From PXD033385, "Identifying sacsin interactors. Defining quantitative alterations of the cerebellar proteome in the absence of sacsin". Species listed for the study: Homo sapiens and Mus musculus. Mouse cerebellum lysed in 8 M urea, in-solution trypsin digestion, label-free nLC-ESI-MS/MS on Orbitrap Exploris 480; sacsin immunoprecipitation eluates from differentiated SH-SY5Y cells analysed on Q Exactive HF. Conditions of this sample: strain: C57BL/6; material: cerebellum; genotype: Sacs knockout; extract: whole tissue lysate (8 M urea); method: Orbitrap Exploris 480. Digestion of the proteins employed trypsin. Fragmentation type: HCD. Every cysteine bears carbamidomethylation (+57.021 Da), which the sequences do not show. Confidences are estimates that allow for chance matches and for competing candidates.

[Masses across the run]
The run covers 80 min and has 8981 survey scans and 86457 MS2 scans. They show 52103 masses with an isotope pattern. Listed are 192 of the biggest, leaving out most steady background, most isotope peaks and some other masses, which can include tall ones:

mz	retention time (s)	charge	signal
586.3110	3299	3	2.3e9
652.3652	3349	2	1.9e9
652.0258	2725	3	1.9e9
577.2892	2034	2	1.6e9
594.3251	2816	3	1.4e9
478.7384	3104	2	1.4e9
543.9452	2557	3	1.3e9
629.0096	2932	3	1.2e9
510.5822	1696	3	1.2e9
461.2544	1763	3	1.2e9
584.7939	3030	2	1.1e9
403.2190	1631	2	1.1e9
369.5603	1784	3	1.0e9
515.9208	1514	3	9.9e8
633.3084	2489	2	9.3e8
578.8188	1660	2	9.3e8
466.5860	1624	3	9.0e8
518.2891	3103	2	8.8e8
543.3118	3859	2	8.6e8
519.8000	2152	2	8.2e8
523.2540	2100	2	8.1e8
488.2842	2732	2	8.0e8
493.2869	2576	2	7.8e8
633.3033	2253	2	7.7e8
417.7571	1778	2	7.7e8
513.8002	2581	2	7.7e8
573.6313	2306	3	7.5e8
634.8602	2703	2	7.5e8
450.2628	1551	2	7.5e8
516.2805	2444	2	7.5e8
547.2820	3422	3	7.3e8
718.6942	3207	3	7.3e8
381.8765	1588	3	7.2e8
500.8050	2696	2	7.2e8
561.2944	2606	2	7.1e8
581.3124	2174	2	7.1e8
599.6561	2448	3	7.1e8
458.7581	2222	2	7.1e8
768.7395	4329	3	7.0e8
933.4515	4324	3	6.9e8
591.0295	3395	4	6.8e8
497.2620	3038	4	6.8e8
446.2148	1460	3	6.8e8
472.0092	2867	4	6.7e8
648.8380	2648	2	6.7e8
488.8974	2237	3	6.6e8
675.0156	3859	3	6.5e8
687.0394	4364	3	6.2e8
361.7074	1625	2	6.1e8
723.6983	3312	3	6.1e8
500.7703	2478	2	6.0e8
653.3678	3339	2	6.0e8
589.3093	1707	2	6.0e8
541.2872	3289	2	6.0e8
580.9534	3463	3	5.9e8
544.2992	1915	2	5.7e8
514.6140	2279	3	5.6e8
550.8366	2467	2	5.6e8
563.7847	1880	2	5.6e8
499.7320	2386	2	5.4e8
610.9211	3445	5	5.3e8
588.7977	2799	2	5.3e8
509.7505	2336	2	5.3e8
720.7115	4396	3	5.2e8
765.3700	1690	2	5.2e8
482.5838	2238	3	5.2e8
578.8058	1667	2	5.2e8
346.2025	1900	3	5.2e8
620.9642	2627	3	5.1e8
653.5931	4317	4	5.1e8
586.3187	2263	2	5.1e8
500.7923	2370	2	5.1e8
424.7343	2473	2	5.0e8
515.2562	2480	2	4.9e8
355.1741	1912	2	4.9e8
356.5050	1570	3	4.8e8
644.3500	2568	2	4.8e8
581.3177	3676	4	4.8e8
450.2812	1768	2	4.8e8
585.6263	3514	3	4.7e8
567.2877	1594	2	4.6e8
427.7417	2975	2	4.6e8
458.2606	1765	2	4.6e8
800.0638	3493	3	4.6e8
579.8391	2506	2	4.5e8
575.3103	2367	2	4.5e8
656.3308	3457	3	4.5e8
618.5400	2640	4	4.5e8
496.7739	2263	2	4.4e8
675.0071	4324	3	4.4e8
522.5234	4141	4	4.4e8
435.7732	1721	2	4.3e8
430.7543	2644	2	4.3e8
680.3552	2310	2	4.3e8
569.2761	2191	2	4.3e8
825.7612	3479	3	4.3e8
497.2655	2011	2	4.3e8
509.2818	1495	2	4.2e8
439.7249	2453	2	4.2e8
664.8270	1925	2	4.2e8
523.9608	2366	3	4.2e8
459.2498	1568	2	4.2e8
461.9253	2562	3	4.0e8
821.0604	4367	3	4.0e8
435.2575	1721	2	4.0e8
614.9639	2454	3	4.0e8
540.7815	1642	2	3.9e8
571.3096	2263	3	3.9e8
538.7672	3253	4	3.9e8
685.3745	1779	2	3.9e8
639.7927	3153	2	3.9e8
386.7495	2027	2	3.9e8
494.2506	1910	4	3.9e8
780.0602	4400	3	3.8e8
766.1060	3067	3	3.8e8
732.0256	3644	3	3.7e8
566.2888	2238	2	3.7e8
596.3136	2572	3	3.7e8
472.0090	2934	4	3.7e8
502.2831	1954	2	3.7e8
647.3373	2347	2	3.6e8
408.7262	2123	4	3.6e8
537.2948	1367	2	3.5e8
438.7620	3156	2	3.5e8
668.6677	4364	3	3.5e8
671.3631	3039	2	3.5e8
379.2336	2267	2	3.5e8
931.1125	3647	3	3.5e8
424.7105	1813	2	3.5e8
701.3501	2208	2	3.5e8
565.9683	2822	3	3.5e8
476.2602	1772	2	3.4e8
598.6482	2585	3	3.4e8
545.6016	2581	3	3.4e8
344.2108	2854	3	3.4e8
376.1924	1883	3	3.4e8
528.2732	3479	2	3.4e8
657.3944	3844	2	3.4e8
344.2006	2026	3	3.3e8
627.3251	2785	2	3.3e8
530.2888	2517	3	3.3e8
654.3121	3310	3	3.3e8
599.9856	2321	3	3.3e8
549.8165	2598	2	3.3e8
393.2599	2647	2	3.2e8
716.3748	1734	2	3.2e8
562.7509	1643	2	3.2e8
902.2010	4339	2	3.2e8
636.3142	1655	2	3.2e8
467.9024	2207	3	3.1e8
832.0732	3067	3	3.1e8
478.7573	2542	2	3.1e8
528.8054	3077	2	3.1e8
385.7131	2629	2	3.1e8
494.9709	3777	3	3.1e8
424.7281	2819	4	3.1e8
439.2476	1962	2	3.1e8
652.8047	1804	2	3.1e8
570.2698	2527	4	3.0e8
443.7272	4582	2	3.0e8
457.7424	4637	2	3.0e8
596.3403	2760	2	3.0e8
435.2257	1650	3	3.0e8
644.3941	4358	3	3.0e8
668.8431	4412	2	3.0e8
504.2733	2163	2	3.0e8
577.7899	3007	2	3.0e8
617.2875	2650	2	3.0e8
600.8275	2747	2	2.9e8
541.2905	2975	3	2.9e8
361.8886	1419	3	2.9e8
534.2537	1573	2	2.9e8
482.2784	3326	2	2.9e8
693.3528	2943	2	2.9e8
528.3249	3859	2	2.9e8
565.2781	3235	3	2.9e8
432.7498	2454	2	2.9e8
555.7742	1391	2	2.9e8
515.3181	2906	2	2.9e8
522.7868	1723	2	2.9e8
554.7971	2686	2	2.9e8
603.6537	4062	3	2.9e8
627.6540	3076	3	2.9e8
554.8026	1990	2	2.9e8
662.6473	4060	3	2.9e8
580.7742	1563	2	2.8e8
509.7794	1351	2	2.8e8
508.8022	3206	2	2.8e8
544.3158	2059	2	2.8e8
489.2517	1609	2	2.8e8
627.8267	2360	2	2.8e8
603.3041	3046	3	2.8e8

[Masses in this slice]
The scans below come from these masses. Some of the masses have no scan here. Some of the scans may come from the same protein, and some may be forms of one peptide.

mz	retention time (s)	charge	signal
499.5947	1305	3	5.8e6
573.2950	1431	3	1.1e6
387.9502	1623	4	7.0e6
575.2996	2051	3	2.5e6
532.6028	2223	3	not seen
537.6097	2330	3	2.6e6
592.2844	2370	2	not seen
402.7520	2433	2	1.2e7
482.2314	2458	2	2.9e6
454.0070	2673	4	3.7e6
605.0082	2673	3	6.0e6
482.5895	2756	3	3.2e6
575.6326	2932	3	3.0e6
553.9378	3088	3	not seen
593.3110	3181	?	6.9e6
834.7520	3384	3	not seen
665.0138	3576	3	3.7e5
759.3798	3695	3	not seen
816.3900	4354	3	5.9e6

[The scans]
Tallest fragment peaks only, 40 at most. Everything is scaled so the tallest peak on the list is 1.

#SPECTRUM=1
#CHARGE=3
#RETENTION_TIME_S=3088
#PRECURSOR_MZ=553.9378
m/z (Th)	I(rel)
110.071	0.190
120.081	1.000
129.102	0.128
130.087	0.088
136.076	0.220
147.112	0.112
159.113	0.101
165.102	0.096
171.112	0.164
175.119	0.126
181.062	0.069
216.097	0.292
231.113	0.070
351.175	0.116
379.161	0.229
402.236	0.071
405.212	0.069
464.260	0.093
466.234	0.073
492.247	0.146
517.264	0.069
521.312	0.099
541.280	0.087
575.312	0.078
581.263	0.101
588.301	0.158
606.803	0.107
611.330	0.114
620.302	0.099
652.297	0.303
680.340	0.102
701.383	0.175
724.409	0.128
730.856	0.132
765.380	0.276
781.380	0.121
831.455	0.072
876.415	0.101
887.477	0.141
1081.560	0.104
First choice: SQYLQFQLADM[+15.9949]ATK
Probability: 0.99
From: Isobutyryl-CoA dehydrogenase, mitochondrial (Acad8, Q9D7B6)
Interpreted peaks: 147.11 = y1, 466.23 = y4, 581.26 = y5, 652.30 = y6, 765.38 = y7, 216.10 = b2, 379.16 = b3, 492.25 = b4, 620.30 = b5, 129.10 = y1-H2O, 130.09 = y1-NH3, 402.24 = y4-CH4SO, 517.26 = y5-CH4SO, 588.30 = y6-CH4SO, 701.38 = y7-CH4SO, 876.42 = y8-NH3, 405.21 = QYL internal, 120.08 = imm F, 136.08 = imm Y

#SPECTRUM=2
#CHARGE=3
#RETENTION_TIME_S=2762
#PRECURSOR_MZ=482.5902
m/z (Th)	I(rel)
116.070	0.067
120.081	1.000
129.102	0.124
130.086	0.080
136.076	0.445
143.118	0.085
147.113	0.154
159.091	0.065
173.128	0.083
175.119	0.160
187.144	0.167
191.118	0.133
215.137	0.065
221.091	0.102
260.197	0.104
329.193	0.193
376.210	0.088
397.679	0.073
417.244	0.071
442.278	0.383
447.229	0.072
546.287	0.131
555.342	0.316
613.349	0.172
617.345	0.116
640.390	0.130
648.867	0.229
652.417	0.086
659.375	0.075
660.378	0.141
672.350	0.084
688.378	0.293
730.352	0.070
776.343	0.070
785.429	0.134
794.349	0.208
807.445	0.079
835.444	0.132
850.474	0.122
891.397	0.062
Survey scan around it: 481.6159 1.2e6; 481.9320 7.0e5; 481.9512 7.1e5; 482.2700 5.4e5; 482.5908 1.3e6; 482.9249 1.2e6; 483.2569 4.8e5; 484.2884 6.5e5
First choice: LM[+15.9949]RFDDPLLGPR
Probability: 0.90
From: Leucine--tRNA ligase, cytoplasmic (Lars1, Q8BMJ2)
Interpreted peaks: 175.12 = y1, 329.19 = y3, 442.28 = y4, 652.42 = y6, 794.35 = b6, 397.68 = b6++, 891.40 = b7, 546.29 = b4-H2O, 730.35 = b6-CH4SO, 776.34 = b6-H2O, 120.08 = imm F

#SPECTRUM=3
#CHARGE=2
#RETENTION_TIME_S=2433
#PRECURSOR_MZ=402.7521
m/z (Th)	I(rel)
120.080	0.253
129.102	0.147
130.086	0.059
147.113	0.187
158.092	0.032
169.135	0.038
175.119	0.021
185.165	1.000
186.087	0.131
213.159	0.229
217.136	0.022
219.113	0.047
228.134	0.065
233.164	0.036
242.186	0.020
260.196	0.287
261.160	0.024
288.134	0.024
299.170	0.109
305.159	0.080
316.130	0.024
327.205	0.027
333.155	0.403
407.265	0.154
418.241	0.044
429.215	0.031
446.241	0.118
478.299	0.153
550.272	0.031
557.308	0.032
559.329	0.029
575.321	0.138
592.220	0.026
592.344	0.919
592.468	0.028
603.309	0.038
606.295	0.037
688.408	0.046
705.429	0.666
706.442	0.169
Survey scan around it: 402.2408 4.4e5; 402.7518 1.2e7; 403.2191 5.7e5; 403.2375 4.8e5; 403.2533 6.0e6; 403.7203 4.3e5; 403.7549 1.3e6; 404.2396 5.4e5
First choice: VLNAFLK
Probability: 0.99
From: Nesprin-1 (Syne1, Q6ZWR6)
Interpreted peaks: 147.11 = y1, 260.20 = y2, 407.27 = y3, 478.30 = y4, 592.34 = y5, 705.43 = y6, 213.16 = b2, 327.21 = b3, 129.10 = y1-H2O, 130.09 = y1-NH3, 242.19 = y2-H2O, 575.32 = y5-NH3, 688.41 = y6-NH3, 185.17 = a2, 158.09 = NA-CO internal, 186.09 = NA internal, 219.11 = AF internal, 228.13 = LN internal, 233.16 = FL-CO internal, 261.16 = FL internal, 299.17 = LNA internal, 333.16 = NAF internal, 446.24 = LNAF internal, 120.08 = imm F

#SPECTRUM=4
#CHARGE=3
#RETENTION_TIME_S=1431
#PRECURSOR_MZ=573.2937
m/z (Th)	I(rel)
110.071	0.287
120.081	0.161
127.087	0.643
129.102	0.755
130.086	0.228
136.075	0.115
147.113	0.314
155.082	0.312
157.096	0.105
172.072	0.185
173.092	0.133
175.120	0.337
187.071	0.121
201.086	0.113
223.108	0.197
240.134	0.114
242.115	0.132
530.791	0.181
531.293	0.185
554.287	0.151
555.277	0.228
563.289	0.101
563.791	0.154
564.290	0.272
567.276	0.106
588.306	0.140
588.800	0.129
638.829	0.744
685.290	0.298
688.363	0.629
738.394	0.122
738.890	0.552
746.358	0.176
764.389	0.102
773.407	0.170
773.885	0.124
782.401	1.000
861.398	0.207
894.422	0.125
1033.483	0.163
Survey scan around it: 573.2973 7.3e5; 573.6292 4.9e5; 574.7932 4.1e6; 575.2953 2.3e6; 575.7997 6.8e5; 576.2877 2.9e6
First choice: GPSTVTDLEETKRER
Probability: 0.99
From: AP-2 complex subunit alpha-2 (Ap2a2, P17427)
Interpreted peaks: 175.12 = y1, 530.79 = y8++, 588.31 = y9++, 638.83 = y10++, 688.36 = y11++, 738.89 = y12++, 782.40 = y13++, 554.29 = y14+++, 155.08 = b2, 242.12 = b3, 773.41 = y13-H2O++, 773.89 = y13-NH3++, 127.09 = a2, 531.29 = y8++ isotope

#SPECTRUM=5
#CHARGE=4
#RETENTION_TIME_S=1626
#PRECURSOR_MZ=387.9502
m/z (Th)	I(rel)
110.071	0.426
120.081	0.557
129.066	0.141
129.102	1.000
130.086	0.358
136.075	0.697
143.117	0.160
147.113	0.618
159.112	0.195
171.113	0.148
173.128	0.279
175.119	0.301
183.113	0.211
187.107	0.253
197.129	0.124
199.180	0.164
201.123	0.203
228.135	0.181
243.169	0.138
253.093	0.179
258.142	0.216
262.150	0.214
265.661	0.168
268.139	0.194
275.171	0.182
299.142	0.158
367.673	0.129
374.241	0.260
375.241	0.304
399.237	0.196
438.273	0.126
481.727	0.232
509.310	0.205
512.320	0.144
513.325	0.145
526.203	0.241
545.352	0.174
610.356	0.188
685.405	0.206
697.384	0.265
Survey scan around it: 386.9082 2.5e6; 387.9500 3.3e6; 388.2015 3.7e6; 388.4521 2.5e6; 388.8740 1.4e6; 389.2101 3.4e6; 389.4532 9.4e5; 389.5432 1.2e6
First choice: SWHDVQVSTAYKK
Probability: 0.99
From: a variant or close relative of Tumor protein D54 (Tpd52l2, Q9CYZ2)
Interpreted peaks: 147.11 = y1, 438.27 = y3, 509.31 = y4, 610.36 = y5, 697.38 = y6, 526.20 = b4, 129.10 = y1-H2O, 130.09 = y1-NH3, 110.07 = imm H, 136.08 = imm Y

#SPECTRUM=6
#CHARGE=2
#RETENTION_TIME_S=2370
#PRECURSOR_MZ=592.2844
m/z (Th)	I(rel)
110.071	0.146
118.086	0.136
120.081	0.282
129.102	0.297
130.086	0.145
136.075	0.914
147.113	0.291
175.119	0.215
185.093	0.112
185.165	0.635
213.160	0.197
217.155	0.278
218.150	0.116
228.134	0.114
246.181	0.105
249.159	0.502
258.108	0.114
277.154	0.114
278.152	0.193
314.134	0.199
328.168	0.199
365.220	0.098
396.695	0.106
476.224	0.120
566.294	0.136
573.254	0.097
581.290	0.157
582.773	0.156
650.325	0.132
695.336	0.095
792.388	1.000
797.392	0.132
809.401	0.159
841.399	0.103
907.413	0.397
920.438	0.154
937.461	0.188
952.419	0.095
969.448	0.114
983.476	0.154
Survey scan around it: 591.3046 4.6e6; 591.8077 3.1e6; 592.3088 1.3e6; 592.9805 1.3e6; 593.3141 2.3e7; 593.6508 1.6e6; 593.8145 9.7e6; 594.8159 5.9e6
First choice: YLDPEYIDR
Probability: 0.99
From: Dynactin subunit 3 (Dctn3, Q9Z0Y1)
Interpreted peaks: 175.12 = y1, 566.29 = y4, 695.34 = y5, 792.39 = y6, 396.70 = y6++, 907.41 = y7, 277.15 = b2, 249.16 = a2, 136.08 = imm Y

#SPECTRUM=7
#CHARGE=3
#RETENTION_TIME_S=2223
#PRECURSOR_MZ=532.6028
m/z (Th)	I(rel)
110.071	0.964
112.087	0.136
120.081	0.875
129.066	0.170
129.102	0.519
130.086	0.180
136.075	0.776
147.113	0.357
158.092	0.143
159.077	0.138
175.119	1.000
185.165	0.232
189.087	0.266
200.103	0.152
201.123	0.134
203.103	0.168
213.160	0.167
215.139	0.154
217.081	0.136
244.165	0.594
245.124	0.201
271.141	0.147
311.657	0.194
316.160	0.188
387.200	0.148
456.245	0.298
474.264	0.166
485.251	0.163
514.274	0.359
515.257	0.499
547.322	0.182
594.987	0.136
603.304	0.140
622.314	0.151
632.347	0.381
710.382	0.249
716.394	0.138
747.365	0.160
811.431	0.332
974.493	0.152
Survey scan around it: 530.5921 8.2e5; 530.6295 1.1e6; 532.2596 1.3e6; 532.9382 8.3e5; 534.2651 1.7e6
First choice: HSLFHYTYGITTR
Probability: 0.99
From: Calcium-independent phospholipase A2-gamma (Pnpla8, Q8K1N1)
Interpreted peaks: 175.12 = y1, 547.32 = y5, 710.38 = y6, 811.43 = y7, 974.49 = y8, 485.25 = b4, 622.31 = b5, 311.66 = b5++, 158.09 = y1-NH3, 201.12 = SL internal, 203.10 = TT internal, 215.14 = IT internal, 110.07 = imm H, 112.09 = imm R-NH3, 120.08 = imm F, 136.08 = imm Y

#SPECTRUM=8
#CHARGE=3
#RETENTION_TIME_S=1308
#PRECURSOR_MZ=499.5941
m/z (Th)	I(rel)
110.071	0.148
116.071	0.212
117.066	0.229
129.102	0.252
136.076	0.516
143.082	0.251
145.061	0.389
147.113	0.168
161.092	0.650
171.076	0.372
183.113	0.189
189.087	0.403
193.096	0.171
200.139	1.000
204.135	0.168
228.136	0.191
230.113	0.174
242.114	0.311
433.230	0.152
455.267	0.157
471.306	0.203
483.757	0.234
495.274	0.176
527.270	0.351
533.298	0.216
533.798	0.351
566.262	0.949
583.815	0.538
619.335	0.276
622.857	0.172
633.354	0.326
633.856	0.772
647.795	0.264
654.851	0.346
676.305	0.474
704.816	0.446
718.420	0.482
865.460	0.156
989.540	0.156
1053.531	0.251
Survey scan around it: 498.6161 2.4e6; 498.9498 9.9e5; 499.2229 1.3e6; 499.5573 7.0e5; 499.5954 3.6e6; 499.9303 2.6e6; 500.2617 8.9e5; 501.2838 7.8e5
First choice: TSAALSTM[+15.9949]GSAISRK
Probability: 0.99
From: Tumor protein D54 (Tpd52l2, Q9CYZ2)
Interpreted peaks: 147.11 = y1, 718.42 = y7, 865.46 = y8, 433.23 = y8++, 483.76 = y9++, 1053.53 = y10, 527.27 = y10++, 583.82 = y11++, 619.34 = y12++, 654.85 = y13++, 189.09 = b2, 129.10 = y1-H2O, 989.54 = y10-CH4SO, 495.27 = y10-CH4SO++, 171.08 = b2-H2O, 242.11 = b3-H2O, 161.09 = a2, 230.11 = SAA internal

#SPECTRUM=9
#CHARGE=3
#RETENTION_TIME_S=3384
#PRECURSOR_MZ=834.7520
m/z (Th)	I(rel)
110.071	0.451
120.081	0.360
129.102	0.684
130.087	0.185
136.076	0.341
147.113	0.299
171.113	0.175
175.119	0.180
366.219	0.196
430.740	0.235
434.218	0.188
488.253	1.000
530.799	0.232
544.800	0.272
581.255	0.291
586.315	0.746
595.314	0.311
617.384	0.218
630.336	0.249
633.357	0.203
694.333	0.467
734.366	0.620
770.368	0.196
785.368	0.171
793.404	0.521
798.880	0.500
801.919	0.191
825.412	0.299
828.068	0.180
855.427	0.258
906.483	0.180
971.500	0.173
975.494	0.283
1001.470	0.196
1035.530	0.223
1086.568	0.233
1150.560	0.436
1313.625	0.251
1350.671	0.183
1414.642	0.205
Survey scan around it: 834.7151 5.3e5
First choice: RIPIHNEDITYDELVLM[+15.9949]MQR
Probability: 0.85
Close rivals: RIPIHNEDITYDELVLMM[+15.9949]QR, probability 0.15
From: TFG protein (Tfg, Q9Z1A1)
Interpreted peaks (best match): 175.12 = y1, 434.22 = y3, 581.26 = y4, 694.33 = y5, 793.40 = y6, 906.48 = y7, 1035.53 = y8, 1150.56 = y9, 1313.63 = y10, 1414.64 = y11, 617.38 = b5, 366.22 = b6++, 430.74 = b7++, 975.49 = b8, 488.25 = b8++, 544.80 = b9++, 595.31 = b10++, 734.37 = b12++, 798.88 = b13++, 855.43 = b14++, 630.34 = y5-CH4SO, 1350.67 = y11-CH4SO, 586.32 = b10-H2O++, 110.07 = imm H, 136.08 = imm Y

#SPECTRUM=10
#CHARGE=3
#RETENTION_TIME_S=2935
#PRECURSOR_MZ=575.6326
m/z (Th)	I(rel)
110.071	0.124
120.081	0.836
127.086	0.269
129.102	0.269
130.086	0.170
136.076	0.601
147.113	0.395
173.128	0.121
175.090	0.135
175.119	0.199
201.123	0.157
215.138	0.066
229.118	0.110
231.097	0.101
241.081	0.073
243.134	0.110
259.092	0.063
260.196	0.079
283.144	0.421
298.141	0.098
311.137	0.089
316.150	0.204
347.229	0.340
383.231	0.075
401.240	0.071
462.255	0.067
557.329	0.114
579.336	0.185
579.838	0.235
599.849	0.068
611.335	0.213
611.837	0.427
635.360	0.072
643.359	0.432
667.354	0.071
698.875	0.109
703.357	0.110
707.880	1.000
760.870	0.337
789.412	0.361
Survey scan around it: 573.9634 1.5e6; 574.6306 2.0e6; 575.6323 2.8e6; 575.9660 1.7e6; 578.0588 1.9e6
First choice: FYESGNRANIWLVR
Probability: 0.90
From: Acyl-coenzyme A thioesterase MBLAC2 (Mblac2, Q8BL86)
Interpreted peaks: 175.12 = y1, 599.85 = y10++, 643.36 = y11++, 707.88 = y12++, 789.41 = y13++, 311.14 = b2, 698.88 = y12-H2O++, 283.14 = a2, 120.08 = imm F, 136.08 = imm Y

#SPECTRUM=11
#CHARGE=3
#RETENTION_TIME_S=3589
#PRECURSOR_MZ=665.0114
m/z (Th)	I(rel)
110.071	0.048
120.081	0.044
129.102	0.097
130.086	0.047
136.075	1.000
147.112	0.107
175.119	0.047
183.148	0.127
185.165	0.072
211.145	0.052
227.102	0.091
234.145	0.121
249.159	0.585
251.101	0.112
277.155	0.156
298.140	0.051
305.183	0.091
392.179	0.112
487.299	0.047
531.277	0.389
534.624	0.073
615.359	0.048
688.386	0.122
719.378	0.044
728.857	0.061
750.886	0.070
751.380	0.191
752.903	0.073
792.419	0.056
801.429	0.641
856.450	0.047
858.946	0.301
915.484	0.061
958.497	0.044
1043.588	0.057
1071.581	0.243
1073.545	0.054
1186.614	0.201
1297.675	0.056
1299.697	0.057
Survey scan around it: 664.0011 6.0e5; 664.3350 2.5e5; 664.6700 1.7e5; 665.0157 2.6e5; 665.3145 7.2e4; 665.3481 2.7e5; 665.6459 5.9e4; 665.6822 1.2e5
First choice: YLDPEYIDRIAIPEASK
Probability: 0.99
From: Dynactin subunit 3 (Dctn3, Q9Z0Y1)
Interpreted peaks: 147.11 = y1, 234.15 = y2, 305.18 = y3, 531.28 = y5, 688.39 = y12++, 752.90 = y13++, 801.43 = y14++, 534.62 = y14+++, 858.95 = y15++, 915.48 = y16++, 277.16 = b2, 392.18 = b3, 129.10 = y1-H2O, 130.09 = y1-NH3, 792.42 = y14-H2O++, 249.16 = a2, 183.15 = IP-CO internal, 211.15 = IP internal, 227.10 = PE internal, 298.14 = PEA internal, 136.08 = imm Y

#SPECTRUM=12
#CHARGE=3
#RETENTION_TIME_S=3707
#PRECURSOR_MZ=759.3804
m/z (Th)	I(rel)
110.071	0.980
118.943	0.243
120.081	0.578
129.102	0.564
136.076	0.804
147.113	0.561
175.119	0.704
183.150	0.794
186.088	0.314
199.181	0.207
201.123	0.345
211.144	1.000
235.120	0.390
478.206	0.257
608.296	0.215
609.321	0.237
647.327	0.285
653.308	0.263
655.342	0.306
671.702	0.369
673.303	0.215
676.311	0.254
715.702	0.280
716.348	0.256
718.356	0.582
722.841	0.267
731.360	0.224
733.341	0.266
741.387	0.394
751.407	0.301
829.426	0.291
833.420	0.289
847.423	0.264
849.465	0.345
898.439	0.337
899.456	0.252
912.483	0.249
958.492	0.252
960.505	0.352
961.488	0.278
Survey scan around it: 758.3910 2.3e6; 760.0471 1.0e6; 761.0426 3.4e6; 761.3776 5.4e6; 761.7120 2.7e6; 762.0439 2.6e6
First choice: unidentified

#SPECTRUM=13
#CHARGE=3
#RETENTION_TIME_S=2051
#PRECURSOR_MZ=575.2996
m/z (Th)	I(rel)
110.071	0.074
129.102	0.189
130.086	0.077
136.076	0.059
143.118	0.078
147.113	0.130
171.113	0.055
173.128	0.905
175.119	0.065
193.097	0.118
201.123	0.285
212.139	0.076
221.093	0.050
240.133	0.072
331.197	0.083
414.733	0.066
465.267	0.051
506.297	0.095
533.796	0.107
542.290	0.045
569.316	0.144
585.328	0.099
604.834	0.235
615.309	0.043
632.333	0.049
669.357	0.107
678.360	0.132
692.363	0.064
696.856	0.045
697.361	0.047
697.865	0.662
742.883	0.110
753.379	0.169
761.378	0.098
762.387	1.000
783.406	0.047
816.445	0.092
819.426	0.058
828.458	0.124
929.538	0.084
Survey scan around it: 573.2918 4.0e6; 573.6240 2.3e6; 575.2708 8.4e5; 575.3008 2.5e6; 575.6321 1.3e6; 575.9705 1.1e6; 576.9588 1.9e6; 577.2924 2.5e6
First choice: SLEIEPRNCKQPPR
Probability: 0.25
From: Son of sevenless homolog 2 (Sos2, Q02384), if the peptide is right
Interpreted peaks: 175.12 = y1, 697.87 = y11++, 762.39 = y12++, 201.12 = b2, 669.36 = b6, 632.33 = y10-H2O++, 753.38 = y12-H2O++, 173.13 = a2

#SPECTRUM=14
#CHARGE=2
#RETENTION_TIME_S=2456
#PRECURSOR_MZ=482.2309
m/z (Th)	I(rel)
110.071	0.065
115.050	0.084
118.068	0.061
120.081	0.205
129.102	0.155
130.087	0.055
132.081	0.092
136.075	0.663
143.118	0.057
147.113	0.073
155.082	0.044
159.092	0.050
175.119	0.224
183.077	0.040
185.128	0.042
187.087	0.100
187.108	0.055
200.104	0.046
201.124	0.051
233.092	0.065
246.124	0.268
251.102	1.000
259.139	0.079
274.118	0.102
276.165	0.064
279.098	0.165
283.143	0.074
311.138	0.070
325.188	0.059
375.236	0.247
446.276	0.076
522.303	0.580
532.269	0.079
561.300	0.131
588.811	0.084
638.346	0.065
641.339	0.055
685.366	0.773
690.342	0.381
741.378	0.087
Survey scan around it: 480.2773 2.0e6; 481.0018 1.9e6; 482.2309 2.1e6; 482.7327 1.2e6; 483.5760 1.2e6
First choice: DYYFVTR
Probability: 0.99
From: Guanylate kinase (Guk1, Q64520)
Interpreted peaks: 175.12 = y1, 276.17 = y2, 375.24 = y3, 522.30 = y4, 685.37 = y5, 279.10 = b2, 259.14 = y2-NH3, 251.10 = a2, 201.12 = VT internal, 283.14 = YF-CO internal, 311.14 = YF internal, 120.08 = imm F, 136.08 = imm Y

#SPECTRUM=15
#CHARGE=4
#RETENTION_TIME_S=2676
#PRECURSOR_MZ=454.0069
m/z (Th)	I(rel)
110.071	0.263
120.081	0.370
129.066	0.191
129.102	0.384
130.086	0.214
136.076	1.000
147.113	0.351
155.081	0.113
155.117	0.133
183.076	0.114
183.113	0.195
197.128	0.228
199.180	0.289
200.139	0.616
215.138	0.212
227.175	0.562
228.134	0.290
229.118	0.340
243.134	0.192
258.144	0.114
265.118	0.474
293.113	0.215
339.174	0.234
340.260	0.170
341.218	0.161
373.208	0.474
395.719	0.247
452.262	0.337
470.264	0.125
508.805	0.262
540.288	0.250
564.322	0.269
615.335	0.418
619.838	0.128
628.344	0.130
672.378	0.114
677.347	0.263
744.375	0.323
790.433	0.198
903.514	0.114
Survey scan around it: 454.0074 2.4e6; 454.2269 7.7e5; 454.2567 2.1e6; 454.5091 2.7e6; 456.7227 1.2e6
First choice: NLLEAQQLLLHHQQK
Probability: 0.99
From: Nesprin-1 (Syne1, Q6ZWR6)
Interpreted peaks: 147.11 = y1, 540.29 = y4, 677.35 = y5, 339.17 = y5++, 790.43 = y6, 395.72 = y6++, 903.51 = y7, 452.26 = y7++, 508.81 = y8++, 672.38 = y11++, 228.13 = b2, 341.22 = b3, 470.26 = b4, 129.10 = y1-H2O, 130.09 = y1-NH3, 258.14 = y2-NH3, 564.32 = y9-NH3++, 628.34 = y10-NH3++, 200.14 = a2, 199.18 = LL-CO internal, 215.14 = LE-CO internal, 227.18 = LL internal, 243.13 = LE internal, 340.26 = LLL internal, 110.07 = imm H

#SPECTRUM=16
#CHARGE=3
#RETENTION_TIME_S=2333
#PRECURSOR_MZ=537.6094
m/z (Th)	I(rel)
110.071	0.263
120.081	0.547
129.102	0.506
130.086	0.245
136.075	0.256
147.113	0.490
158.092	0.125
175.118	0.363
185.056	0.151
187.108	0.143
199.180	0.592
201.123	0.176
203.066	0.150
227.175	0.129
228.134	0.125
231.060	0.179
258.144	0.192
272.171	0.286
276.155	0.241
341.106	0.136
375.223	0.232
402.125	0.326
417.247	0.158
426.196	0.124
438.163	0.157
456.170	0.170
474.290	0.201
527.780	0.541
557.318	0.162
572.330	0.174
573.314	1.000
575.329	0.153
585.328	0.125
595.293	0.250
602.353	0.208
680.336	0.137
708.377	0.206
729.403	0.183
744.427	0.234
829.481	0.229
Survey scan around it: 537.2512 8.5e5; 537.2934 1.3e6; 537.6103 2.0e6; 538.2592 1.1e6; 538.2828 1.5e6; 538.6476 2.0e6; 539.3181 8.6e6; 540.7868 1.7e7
First choice: LINANMM[+15.9949]VLGHEPR
Probability: 0.50
Close rivals: LINANM[+15.9949]MVLGHEPR, probability 0.40
From: 26S proteasome non-ATPase regulatory subunit 14 (Psmd14, O35593)
Interpreted peaks (best match): 175.12 = y1, 272.17 = y2, 595.29 = y5, 708.38 = y6, 227.18 = b2, 158.09 = y1-NH3, 199.18 = a2, 110.07 = imm H

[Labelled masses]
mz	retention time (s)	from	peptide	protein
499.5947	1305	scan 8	TSAALSTM[+15.9949]GSAISRK	Tpd52l2
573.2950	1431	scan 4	GPSTVTDLEETKRER	Ap2a2
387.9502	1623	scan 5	SWHDVQVSTAYKK	a variant or close relative of Tpd52l2
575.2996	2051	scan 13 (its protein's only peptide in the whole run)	SLEIEPRNCKQPPR (only a guess)	Sos2, if the peptide is right (rests on one peptide)
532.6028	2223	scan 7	HSLFHYTYGITTR	Pnpla8
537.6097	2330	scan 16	LINANMM[+15.9949]VLGHEPR (site uncertain)	Psmd14
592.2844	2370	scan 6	YLDPEYIDR	Dctn3
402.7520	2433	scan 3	VLNAFLK	Syne1
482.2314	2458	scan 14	DYYFVTR	Guk1
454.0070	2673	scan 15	NLLEAQQLLLHHQQK	Syne1
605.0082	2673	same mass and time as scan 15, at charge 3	NLLEAQQLLLHHQQK	Syne1
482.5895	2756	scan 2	LM[+15.9949]RFDDPLLGPR	Lars1
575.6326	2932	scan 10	FYESGNRANIWLVR	Mblac2
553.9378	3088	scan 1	SQYLQFQLADM[+15.9949]ATK	Acad8
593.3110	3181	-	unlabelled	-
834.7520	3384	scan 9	RIPIHNEDITYDELVLM[+15.9949]MQR (site uncertain)	Tfg
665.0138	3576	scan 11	YLDPEYIDRIAIPEASK	Dctn3
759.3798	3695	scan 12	unlabelled	-
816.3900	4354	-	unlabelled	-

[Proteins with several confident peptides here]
- Scans 3 and 15: 2 peptides of Nesprin-1 (Syne1, Q6ZWR6). These scans cover residues 974-980 and 1267-1281 of its 8799 residues.
- Scans 5 and 8: 2 peptides of Tumor protein D54 (Tpd52l2, Q9CYZ2) or of its close relatives.
- Scans 6 and 11: 2 peptides of Dynactin subunit 3 (Dctn3, Q9Z0Y1). These scans cover residues 67-83 of its 186 residues.